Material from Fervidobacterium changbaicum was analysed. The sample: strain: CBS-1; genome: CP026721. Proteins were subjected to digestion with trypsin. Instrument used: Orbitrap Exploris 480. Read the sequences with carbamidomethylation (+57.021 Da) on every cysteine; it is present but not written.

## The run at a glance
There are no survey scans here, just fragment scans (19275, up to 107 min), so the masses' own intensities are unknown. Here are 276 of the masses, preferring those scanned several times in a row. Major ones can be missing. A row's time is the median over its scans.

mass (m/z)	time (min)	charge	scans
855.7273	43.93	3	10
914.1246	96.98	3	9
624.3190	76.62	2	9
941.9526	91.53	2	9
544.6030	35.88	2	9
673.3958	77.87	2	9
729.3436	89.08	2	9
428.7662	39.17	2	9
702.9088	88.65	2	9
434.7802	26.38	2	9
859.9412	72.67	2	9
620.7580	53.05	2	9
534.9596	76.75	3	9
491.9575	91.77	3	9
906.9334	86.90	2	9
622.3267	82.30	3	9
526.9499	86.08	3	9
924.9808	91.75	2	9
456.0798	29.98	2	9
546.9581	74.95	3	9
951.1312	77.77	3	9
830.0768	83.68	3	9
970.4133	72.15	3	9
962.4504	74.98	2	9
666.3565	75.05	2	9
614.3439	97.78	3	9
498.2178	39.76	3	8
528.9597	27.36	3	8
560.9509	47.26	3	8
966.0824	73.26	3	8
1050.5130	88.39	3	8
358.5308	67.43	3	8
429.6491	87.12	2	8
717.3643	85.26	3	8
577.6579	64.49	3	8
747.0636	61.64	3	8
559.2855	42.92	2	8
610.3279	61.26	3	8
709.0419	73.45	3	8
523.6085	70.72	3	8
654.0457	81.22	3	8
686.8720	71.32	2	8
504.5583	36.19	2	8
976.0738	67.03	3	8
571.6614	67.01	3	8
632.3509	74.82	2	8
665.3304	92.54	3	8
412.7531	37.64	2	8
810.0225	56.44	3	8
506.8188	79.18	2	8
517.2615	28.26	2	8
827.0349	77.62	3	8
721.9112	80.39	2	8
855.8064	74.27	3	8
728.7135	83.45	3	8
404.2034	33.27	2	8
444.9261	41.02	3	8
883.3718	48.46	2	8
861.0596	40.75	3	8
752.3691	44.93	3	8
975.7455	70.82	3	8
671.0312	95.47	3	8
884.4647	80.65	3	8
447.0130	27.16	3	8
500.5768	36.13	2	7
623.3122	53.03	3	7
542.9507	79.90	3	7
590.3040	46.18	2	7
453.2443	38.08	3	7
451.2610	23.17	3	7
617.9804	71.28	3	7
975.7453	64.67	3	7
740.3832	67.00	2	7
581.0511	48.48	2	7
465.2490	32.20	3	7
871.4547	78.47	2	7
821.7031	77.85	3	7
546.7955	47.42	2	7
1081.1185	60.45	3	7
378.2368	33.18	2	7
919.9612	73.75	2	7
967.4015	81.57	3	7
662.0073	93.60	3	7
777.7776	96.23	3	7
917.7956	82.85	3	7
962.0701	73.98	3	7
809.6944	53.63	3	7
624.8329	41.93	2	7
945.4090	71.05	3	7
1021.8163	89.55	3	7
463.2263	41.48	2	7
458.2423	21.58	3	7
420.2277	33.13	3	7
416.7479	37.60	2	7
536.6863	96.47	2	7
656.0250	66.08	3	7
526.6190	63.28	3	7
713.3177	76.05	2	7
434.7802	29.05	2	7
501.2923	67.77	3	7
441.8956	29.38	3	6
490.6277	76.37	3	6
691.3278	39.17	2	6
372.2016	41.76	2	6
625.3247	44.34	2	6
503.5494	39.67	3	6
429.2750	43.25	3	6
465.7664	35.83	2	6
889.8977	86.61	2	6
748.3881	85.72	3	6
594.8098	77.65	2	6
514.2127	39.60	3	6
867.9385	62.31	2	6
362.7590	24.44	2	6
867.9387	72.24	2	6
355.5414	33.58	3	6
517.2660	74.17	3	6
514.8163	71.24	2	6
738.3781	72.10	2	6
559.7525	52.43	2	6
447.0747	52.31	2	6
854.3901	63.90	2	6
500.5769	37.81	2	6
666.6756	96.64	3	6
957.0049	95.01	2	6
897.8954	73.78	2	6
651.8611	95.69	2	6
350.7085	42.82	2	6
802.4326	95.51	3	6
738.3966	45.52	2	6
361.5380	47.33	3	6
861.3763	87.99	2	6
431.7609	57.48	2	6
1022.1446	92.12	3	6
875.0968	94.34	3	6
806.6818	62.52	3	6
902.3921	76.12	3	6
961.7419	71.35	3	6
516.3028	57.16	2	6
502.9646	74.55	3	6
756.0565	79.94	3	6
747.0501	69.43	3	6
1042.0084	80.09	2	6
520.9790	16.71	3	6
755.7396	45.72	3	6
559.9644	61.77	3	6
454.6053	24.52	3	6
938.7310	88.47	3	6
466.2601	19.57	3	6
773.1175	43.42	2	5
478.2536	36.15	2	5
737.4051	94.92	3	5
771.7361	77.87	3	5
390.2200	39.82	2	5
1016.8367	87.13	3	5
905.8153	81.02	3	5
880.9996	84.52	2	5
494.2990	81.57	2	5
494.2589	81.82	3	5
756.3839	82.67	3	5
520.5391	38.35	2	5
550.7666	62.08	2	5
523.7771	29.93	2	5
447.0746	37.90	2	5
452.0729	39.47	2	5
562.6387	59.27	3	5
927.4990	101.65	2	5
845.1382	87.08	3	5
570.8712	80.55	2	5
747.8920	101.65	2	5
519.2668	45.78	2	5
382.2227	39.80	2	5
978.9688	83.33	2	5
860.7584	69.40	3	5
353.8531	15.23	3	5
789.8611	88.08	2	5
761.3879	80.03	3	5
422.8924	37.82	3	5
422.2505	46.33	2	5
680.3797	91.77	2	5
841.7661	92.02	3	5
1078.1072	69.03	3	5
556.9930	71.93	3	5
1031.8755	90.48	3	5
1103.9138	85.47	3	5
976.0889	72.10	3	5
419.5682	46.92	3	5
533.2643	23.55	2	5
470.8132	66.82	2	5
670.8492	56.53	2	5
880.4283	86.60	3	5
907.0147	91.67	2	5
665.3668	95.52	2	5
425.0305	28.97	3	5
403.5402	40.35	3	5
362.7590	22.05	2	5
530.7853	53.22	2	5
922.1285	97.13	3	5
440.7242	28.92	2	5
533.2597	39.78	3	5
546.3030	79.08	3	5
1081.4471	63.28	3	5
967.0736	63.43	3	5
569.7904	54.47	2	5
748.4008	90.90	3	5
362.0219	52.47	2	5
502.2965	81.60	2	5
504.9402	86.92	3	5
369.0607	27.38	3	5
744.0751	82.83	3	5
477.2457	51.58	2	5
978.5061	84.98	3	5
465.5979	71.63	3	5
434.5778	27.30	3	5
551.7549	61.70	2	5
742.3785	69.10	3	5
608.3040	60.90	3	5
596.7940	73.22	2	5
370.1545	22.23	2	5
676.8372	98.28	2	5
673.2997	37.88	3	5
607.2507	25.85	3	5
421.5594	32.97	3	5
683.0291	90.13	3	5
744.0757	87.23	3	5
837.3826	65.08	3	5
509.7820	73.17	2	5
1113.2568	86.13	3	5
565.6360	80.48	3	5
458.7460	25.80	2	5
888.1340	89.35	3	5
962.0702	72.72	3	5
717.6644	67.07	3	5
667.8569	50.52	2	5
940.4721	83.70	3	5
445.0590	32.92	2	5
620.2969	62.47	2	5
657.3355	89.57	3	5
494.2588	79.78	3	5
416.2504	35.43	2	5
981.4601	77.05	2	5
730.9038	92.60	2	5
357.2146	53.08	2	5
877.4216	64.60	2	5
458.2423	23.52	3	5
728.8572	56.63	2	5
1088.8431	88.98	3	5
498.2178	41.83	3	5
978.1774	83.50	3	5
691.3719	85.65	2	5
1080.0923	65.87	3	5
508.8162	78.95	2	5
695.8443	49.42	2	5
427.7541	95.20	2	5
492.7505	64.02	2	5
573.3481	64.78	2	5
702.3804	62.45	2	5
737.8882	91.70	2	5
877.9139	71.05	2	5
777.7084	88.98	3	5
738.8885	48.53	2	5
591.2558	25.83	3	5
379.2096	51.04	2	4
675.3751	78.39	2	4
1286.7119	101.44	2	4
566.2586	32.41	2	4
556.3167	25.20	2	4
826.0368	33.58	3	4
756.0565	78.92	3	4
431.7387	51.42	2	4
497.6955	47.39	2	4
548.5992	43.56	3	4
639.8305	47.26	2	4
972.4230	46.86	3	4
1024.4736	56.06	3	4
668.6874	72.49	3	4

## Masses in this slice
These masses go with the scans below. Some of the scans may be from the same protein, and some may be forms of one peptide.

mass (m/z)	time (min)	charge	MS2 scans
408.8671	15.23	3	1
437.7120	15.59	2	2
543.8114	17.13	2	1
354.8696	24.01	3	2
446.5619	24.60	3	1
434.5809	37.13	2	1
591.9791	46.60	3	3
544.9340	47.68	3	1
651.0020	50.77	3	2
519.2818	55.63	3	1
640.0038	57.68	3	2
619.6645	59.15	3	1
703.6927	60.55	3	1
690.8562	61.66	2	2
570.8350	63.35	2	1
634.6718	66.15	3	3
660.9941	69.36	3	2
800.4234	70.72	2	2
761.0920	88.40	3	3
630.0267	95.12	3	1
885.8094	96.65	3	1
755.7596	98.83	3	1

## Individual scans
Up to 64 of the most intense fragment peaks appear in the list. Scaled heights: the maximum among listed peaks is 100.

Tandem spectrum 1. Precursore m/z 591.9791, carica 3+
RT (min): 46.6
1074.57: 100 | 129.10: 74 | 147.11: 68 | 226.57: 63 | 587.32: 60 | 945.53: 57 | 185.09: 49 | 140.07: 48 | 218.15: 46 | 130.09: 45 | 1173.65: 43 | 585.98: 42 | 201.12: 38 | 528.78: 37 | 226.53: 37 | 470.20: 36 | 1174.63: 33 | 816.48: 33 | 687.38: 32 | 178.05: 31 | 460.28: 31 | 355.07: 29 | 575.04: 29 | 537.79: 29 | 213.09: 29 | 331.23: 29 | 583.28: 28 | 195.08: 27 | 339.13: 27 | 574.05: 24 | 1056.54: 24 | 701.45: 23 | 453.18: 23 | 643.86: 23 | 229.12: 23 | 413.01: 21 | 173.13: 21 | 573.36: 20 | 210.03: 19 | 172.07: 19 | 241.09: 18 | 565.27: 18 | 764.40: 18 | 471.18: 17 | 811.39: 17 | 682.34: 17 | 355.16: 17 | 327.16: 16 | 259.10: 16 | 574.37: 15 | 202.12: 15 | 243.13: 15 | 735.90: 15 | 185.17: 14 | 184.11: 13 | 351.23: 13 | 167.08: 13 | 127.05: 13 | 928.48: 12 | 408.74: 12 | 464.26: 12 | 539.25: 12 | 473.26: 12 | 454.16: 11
Candidates, best first:
1. QTGNSLVEEDKIELAK, probability 99%
Explained peaks: y1-H2O = 129.10; y1-NH3 = 130.09; y1 = 147.11; int GN = 172.07; y2-NH3 = 201.12; a2 = 202.12; b2-NH3 = 213.09; y2 = 218.15; int VE = 229.12; int GNS-H2O = 241.09; int IE = 243.13; int GNS = 259.10; y3 = 331.23; y6 2+ = 351.23; y7 2+ = 408.74; y4 = 460.28; y8-H2O 2+ = 464.26; b5-H2O = 470.20; b5-NH3 = 471.18; y8 2+ = 473.26; y9-H2O 2+ = 528.78; y9 2+ = 537.79; y5 = 573.36; b6-H2O = 583.28; parent-H2O 3+ = 585.98; y10 2+ = 587.32; y11 2+ = 643.86; b7-H2O = 682.34; y12 2+ = 687.38; y6 = 701.45; y13-NH3 2+ = 735.90; y14-NH3 2+ = 764.40; b8-H2O = 811.39; y7 = 816.48; y8-NH3 = 928.48; y8 = 945.53; y9-H2O = 1056.54; y9 = 1074.57; y10 = 1173.65

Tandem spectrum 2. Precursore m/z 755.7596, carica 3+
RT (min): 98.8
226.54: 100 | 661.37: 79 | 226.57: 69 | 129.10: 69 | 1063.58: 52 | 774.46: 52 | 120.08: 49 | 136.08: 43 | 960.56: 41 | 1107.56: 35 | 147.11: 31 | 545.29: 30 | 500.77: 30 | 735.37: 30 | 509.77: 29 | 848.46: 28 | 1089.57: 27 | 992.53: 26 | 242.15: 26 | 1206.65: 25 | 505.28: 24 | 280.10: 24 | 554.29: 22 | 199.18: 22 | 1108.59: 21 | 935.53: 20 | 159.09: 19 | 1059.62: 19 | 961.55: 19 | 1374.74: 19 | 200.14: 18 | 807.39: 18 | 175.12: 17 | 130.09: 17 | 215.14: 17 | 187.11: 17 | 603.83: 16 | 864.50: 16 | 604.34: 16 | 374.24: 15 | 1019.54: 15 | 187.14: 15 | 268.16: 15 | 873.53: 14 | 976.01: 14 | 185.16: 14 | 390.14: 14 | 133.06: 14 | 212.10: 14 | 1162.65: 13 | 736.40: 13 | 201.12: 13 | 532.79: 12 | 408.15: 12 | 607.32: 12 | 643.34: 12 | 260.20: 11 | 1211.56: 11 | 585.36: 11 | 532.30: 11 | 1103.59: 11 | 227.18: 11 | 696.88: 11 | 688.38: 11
Candidates, best first:
1. NIEHLQISTAVVSVLGVMNLK, probability 99%
Explained peaks: y1-H2O = 129.10; y1-NH3 = 130.09; y1 = 147.11; int VS = 187.11; a2 = 200.14; int IS = 201.12; int LQ = 242.15; y2 = 260.20; y3 = 374.24; y4 = 505.28; b9-H2O 2+ = 509.77; b10-H2O 2+ = 545.29; b10 2+ = 554.29; b11 2+ = 603.83; y5 = 604.34; b5 = 607.32; y6 = 661.37; b13 2+ = 696.88; b6 = 735.37; y7 = 774.46; b7 = 848.46; y8 = 873.53; y9 = 960.56; y10 = 1059.62; b10-H2O = 1089.57; b11 = 1206.65; b13-H2O = 1374.74

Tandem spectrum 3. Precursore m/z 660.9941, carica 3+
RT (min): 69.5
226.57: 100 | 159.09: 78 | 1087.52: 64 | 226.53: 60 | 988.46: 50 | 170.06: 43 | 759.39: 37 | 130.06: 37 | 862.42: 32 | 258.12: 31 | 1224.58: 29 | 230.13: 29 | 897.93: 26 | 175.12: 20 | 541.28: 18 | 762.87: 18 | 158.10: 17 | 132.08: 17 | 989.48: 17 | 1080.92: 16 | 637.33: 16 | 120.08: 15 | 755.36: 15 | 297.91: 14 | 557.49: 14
Candidates, best first:
1. WASLADIHVNDAFGTAHR, probability 45%
2. WASLADLHVNDAFGTAHR, probability 45%
Explained peaks, taking the likeliest candidate: imm F = 120.08; imm W = 159.09; y1 = 175.12; a2 = 230.13; b2 = 258.12; y5 = 541.28; y7 = 759.39; y16 2+ = 862.42; y9 = 988.46; y10 = 1087.52; y11 = 1224.58

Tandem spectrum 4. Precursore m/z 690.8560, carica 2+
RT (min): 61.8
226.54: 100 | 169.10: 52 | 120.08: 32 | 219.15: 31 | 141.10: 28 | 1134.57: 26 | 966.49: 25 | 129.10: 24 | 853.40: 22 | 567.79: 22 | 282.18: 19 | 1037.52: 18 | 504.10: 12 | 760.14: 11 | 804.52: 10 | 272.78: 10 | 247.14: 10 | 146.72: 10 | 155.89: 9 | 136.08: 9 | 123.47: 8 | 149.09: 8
Candidates, best first:
1. FVPALYGEEVEK, probability 90%
Explained peaks: imm F = 120.08; y1-H2O = 129.10; imm Y = 136.08; a2 = 219.15; b2 = 247.14; int PAL = 282.18; y10 2+ = 567.79; y7 = 853.40; y8 = 966.49; y9 = 1037.52; y10 = 1134.57

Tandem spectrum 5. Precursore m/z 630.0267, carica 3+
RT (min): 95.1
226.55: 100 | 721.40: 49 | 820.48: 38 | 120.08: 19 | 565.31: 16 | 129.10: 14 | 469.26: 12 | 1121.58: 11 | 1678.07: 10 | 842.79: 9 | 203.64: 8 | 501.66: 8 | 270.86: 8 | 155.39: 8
Candidates, best first:
1. QVSLQLANTLVGVVYQR, probability 60%
2. another sequence or form, probability 40%
Explained peaks: y4 = 565.31; y6 = 721.40; y7 = 820.48

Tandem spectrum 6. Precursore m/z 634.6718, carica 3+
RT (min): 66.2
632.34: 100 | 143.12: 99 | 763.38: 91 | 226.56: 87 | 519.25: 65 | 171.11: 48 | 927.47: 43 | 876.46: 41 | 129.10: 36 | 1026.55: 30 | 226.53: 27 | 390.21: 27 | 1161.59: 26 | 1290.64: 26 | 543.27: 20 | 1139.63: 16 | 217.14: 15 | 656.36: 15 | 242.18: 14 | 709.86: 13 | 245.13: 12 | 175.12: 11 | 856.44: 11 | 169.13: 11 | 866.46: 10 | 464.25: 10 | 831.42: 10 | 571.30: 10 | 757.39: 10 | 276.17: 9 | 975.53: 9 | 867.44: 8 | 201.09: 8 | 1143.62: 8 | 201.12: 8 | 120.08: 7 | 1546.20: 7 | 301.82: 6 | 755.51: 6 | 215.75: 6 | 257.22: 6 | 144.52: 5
Candidates, best first:
1. AVAELKEGEVLMLENTR, probability 99%
Explained peaks: a2 = 143.12; b2 = 171.11; y1 = 175.12; int AE = 201.09; int LM-CO = 217.14; int LK = 242.18; int LM = 245.13; y2 = 276.17; y3 = 390.21; b9 2+ = 464.25; y4 = 519.25; y5 = 632.34; y12 2+ = 709.86; y6 = 763.38; y15 2+ = 866.46; y7 = 876.46; b9 = 927.47; y8 = 975.53; b10 = 1026.55; b11 = 1139.63; y10 = 1161.59; y11 = 1290.64

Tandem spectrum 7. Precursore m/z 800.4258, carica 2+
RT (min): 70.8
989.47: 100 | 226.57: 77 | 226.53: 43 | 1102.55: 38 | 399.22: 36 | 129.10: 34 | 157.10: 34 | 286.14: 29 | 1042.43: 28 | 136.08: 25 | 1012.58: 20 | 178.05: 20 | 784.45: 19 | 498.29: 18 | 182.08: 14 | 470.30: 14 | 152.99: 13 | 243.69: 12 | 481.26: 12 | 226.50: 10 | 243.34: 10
Candidates, best first:
1. GVELVIPTDAVCAQK, probability 90%
Explained peaks: a2 = 129.10; b2 = 157.10; b3 = 286.14; b4 = 399.22; a5 = 470.30; b5 = 498.29; y9 = 989.47; y10 = 1102.55

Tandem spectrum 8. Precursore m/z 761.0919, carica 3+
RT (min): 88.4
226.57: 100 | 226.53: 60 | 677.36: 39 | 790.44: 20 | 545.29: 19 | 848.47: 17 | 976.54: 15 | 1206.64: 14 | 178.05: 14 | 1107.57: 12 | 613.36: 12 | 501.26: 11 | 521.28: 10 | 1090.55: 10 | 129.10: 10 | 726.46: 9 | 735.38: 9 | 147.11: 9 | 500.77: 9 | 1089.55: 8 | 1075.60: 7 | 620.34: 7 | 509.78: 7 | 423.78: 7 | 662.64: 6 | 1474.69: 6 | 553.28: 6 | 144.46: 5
Relative to scan 2, the neutral mass is about 16.00 Da heavier. The peaks in common include scan 2's b6, b7, b11 and y1. Moved by the same mass: scan 2's y4 to 521.28, y5 to 620.34, y6 to 677.36, y7 to 790.44, y9 to 976.54.
Candidates, best first:
1. NIEHLQISTAVVSVLGVM(+15.99)NLK, probability 99%
Explained peaks: y1-H2O = 129.10; y1 = 147.11; b9-H2O 2+ = 509.78; y4 = 521.28; b10-H2O 2+ = 545.29; y6-CH4SO = 613.36; y5 = 620.34; y6 = 677.36; b6 = 735.38; y7 = 790.44; b7 = 848.47; y9 = 976.54; y10 = 1075.60; b10-H2O = 1089.55; b10-NH3 = 1090.55; b10 = 1107.57; b11 = 1206.64

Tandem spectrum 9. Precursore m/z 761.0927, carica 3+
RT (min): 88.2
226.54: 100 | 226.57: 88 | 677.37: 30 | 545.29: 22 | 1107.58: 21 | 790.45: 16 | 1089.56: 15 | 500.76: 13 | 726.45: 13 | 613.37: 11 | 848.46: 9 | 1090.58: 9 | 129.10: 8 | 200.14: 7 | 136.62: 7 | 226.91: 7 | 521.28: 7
The same precursor as scan 8 and at about the same time. The peaks in common include that scan's b7, b10, y4, y6 and y7.
Candidates, best first:
1. NIEHLQISTAVVSVLGVM(+15.99)NLK, probability 90%
Explained peaks: y1-H2O = 129.10; a2 = 200.14; y4 = 521.28; b10-H2O 2+ = 545.29; y6-CH4SO = 613.37; y6 = 677.37; y7-CH4SO = 726.45; y7 = 790.45; b7 = 848.46; b10-H2O = 1089.56; b10 = 1107.58

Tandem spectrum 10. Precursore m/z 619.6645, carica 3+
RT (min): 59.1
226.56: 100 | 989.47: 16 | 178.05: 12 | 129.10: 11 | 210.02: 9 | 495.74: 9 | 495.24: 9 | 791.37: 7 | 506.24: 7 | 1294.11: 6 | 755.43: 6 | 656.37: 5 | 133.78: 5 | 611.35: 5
Relative to scan 7, the neutral mass is about 257.13 Da heavier. Shared peaks include that scan's y9. Shifted by that mass: scan 7's b4 to 656.37 (b6 here), b5 to 755.43 (b7 here).
Candidates, best first:
1. EKGVELVIPTDAVCAQK, probability 90%
Explained peaks: y1-H2O = 129.10; y9 2+ = 495.24; y9 2+ M+1 = 495.74; y4 = 506.24; b6 = 656.37; b7 = 755.43; y9 = 989.47

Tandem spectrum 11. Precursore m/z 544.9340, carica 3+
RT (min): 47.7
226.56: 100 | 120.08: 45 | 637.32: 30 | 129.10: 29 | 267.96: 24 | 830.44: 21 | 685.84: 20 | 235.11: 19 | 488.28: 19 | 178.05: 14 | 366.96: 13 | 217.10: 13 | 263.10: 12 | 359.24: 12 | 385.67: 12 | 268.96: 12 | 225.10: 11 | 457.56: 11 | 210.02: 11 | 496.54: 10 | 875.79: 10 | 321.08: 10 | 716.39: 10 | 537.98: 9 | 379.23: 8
Candidates, best first:
1. FDPGEEKNDLELAR, probability 90%
Explained peaks: imm F = 120.08; a2 = 235.11; b2 = 263.10; y3 = 359.24; y4 = 488.28; y11 2+ = 637.32; y12 2+ = 685.84; y6 = 716.39; y7 = 830.44

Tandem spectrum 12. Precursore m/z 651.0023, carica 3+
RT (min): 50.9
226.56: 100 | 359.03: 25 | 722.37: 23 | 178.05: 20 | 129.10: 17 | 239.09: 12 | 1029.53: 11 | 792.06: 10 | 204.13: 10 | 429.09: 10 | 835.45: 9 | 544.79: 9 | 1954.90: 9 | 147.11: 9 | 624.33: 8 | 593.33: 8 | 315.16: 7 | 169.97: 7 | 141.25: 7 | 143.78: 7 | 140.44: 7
Candidates, best first:
1. KFSHVSTGGGASLEFLEGK, probability 90%
Explained peaks: y1-H2O = 129.10; y1 = 147.11; y2 = 204.13; y3-H2O = 315.16; y5 = 593.33; y6 = 722.37; y7 = 835.45

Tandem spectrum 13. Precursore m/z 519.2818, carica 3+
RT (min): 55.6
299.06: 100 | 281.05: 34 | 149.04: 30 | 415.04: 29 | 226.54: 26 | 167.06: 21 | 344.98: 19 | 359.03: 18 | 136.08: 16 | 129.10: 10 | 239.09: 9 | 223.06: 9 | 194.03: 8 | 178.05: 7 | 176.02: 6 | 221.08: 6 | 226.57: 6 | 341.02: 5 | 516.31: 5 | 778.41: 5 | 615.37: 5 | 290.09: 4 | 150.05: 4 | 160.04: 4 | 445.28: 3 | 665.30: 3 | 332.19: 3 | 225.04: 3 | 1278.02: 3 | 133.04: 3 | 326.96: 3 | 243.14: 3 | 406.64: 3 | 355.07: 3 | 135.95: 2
Candidates, best first:
1. GKGVYCIYVAIGQK, probability 90%
Explained peaks: y1-H2O = 129.10; imm C(cam) = 133.04; imm Y = 136.08; y3 = 332.19; y4 = 445.28; y5 = 516.31; y6 = 615.37; b6 = 665.30

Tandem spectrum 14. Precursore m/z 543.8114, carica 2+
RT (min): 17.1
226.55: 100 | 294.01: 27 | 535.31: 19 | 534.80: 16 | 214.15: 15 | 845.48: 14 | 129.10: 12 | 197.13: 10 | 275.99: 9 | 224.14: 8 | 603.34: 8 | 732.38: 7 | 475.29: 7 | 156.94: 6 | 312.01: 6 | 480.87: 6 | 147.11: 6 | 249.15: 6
Candidates, best first:
1. QLLEQAKEK, probability 99%
Explained peaks: y1-H2O = 129.10; y1 = 147.11; a2 = 214.15; b2-H2O = 224.14; y4 = 475.29; parent-H2O 2+ = 534.80; parent-NH3 2+ = 535.31; y5 = 603.34; y6 = 732.38; y7 = 845.48

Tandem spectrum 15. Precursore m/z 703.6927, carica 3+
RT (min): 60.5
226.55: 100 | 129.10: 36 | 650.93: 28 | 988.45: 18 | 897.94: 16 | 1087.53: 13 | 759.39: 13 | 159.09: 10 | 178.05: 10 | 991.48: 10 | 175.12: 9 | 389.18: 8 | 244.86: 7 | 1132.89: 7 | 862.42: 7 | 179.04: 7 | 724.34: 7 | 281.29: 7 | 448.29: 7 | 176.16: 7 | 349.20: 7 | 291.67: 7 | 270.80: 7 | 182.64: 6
Candidates, best first:
1. KWASLADIHVNDAFGTAHR, probability 45%
2. KWASLADLHVNDAFGTAHR, probability 45%
Explained peaks, taking the likeliest candidate: imm W = 159.09; y1 = 175.12; y7 = 759.39; y16 2+ = 862.42; y17 2+ = 897.94; y9 = 988.45; y10 = 1087.53

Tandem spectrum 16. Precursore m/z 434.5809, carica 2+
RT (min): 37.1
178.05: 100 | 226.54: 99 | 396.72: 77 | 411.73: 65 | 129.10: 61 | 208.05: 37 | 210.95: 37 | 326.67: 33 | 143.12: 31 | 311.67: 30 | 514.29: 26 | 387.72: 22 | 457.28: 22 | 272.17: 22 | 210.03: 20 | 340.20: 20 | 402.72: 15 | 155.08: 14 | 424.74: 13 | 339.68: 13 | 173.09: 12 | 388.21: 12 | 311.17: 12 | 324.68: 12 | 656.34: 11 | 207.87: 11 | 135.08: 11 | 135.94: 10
Candidates, best first: no peptide assigned

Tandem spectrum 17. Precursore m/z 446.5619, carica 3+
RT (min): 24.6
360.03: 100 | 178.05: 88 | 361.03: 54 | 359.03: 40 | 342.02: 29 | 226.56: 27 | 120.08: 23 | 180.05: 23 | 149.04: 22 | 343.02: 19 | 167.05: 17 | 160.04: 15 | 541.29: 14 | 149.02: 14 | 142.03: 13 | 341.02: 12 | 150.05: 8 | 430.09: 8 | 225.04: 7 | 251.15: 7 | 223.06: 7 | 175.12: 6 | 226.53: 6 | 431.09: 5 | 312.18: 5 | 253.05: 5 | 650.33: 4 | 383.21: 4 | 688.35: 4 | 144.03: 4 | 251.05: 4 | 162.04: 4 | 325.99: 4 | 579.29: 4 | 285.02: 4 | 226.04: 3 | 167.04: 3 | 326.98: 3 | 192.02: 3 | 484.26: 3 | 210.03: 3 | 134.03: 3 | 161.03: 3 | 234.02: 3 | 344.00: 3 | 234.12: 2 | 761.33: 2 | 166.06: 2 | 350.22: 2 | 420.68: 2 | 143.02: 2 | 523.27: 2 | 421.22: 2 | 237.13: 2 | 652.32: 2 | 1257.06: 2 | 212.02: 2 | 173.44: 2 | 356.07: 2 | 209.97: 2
Candidates, best first:
1. IHVNDAFGTAHR, probability 45%
2. LHVNDAFGTAHR, probability 45%
Explained peaks, taking the likeliest candidate: imm F = 120.08; y1 = 175.12; y4-NH3 2+ = 234.12; b2 = 251.15; y2 = 312.18; b3 = 350.22; y3 = 383.21; y4 = 484.26; y5-H2O = 523.27; y5 = 541.29; b5 = 579.29; b6 = 650.33; y6 = 688.35

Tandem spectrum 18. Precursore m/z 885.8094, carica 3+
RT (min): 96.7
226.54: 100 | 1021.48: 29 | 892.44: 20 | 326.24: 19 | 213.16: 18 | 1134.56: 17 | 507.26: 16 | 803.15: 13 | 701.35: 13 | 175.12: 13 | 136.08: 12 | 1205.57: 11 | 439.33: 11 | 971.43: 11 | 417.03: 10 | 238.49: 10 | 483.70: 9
Candidates, best first:
1. VLIIVGGTQINNDLAIENGVDAGFGR, probability 90%
Explained peaks: y1 = 175.12; b2 = 213.16; b3 = 326.24; b4 = 439.33; y5 = 507.26; y9 = 892.44; y10 = 1021.48; y11 = 1134.56; y12 = 1205.57

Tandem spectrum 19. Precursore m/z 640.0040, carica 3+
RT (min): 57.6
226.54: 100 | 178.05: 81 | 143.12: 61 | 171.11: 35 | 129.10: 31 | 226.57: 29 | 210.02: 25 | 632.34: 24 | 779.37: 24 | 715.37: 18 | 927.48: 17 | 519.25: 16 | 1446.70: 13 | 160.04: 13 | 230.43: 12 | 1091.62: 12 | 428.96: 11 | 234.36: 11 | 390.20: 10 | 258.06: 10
Against scan 6, this peptide measures about 16.00 Da heavier. Recurring here: scan 6's b2, b9, y3, y4 and y5. Moved by the same mass: that scan's y6 to 779.37.
Candidates, best first:
1. AVAELKEGEVLM(+15.99)LENTR, probability 90%
Explained peaks: a2 = 143.12; b2 = 171.11; y3 = 390.20; y4 = 519.25; y5 = 632.34; y6-CH4SO = 715.37; y6 = 779.37; b9 = 927.48

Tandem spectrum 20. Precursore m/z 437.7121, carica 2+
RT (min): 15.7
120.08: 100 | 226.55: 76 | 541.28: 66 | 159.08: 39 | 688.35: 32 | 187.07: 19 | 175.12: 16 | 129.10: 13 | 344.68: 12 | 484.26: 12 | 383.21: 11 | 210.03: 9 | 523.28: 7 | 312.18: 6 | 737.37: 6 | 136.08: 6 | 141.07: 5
Candidates, best first:
1. DAFGTAHR, probability 99%
Explained peaks: imm F = 120.08; a2 = 159.08; y1 = 175.12; b2 = 187.07; y2 = 312.18; y6 2+ = 344.68; y3 = 383.21; y4 = 484.26; y5-H2O = 523.28; y5 = 541.28; y6 = 688.35

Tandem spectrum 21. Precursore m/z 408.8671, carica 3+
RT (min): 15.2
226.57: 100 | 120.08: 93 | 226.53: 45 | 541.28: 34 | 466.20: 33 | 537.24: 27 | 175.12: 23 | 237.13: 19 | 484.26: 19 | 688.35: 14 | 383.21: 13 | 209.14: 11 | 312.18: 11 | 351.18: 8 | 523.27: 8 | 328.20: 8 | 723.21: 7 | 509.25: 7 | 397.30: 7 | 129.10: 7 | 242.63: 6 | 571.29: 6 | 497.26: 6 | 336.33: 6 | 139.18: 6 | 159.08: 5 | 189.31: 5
Compared with scan 20, the neutral mass is about 350.17 Da heavier. Recurring here: scan 20's y1, y2, y3, y4, y5 and y6. Moved by the same mass: scan 20's b2 to 537.24 (b5 here).
Candidates, best first:
1. HVNDAFGTAHR, probability 99%
Explained peaks: imm F = 120.08; int GT = 159.08; y1 = 175.12; a2 = 209.14; b2 = 237.13; y4 2+ = 242.63; y2 = 312.18; b3 = 351.18; y3 = 383.21; b4 = 466.20; y4 = 484.26; a5 = 509.25; y5-H2O = 523.27; b5 = 537.24; y5 = 541.28; y6 = 688.35

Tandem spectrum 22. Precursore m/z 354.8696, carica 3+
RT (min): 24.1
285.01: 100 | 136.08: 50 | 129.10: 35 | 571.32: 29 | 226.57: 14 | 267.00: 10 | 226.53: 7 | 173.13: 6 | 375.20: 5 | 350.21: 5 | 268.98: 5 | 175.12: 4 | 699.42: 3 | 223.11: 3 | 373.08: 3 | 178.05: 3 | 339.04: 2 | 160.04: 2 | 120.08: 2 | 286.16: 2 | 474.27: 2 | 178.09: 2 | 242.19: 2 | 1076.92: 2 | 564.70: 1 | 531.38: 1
Candidates, best first:
1. YSLKPVAER, probability 99%
Explained peaks: imm Y = 136.08; y1 = 175.12; a2 = 223.11; y5 2+ = 286.16; y6 2+ = 350.21; y3 = 375.20; y4 = 474.27; y5 = 571.32; y6 = 699.42

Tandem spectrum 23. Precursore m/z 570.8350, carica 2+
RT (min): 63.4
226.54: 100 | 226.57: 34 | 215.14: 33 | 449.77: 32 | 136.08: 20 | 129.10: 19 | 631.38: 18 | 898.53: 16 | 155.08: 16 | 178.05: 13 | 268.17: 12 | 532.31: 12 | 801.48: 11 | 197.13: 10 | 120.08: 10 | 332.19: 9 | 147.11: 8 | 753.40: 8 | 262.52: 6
Candidates, best first:
1. ELPGIVSIANK, probability 99%
Explained peaks: y1-H2O = 129.10; y1 = 147.11; a2 = 215.14; int LPG = 268.17; y3 = 332.19; y9 2+ = 449.77; y5 = 532.31; y6 = 631.38; y8 = 801.48; y9 = 898.53

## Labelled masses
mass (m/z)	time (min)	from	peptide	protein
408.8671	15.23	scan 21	HVNDAFGTAHR	pgk
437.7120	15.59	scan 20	DAFGTAHR	pgk
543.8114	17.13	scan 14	QLLEQAKEK	pgk
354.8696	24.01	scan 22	YSLKPVAER	pgk
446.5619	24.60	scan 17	IHVNDAFGTAHR (I or L uncertain)	pgk
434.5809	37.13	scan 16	unknown	-
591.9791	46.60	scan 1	QTGNSLVEEDKIELAK	pgk
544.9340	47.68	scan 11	FDPGEEKNDLELAR	pgk
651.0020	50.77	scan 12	KFSHVSTGGGASLEFLEGK	pgk
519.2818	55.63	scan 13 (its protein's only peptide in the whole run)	GKGVYCIYVAIGQK	atpA (rests on one peptide)
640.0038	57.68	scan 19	AVAELKEGEVLM(+15.99)LENTR	pgk
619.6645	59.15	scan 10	EKGVELVIPTDAVCAQK	pgk
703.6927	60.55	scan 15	KWASLADIHVNDAFGTAHR (I or L uncertain)	pgk
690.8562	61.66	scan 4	FVPALYGEEVEK	pgk
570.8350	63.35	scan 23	ELPGIVSIANK	pgk
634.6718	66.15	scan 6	AVAELKEGEVLMLENTR	pgk
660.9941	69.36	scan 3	WASLADIHVNDAFGTAHR (I or L uncertain)	pgk
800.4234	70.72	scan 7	GVELVIPTDAVCAQK	pgk
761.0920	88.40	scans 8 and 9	NIEHLQISTAVVSVLGVM(+15.99)NLK	-
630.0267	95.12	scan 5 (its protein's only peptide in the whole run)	QVSLQLANTLVGVVYQR (uncertain)	Type IV pili twitching motility protein PilT (A0AAE5XAE6), if the peptide is right (rests on one peptide)
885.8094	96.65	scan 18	VLIIVGGTQINNDLAIENGVDAGFGR	-
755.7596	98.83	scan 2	NIEHLQISTAVVSVLGVMNLK	-

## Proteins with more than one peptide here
- Scans 1, 3, 4, 6, 7, 10, 11, 12, 14, 15, 17, 19, 20, 21, 22 and 23: 15 peptides of Phosphoglycerate kinase (pgk, A0ABX5QUW8). These scans cover residues 71-79, 90-151, 232-271 and 368-397 of its 399 residues.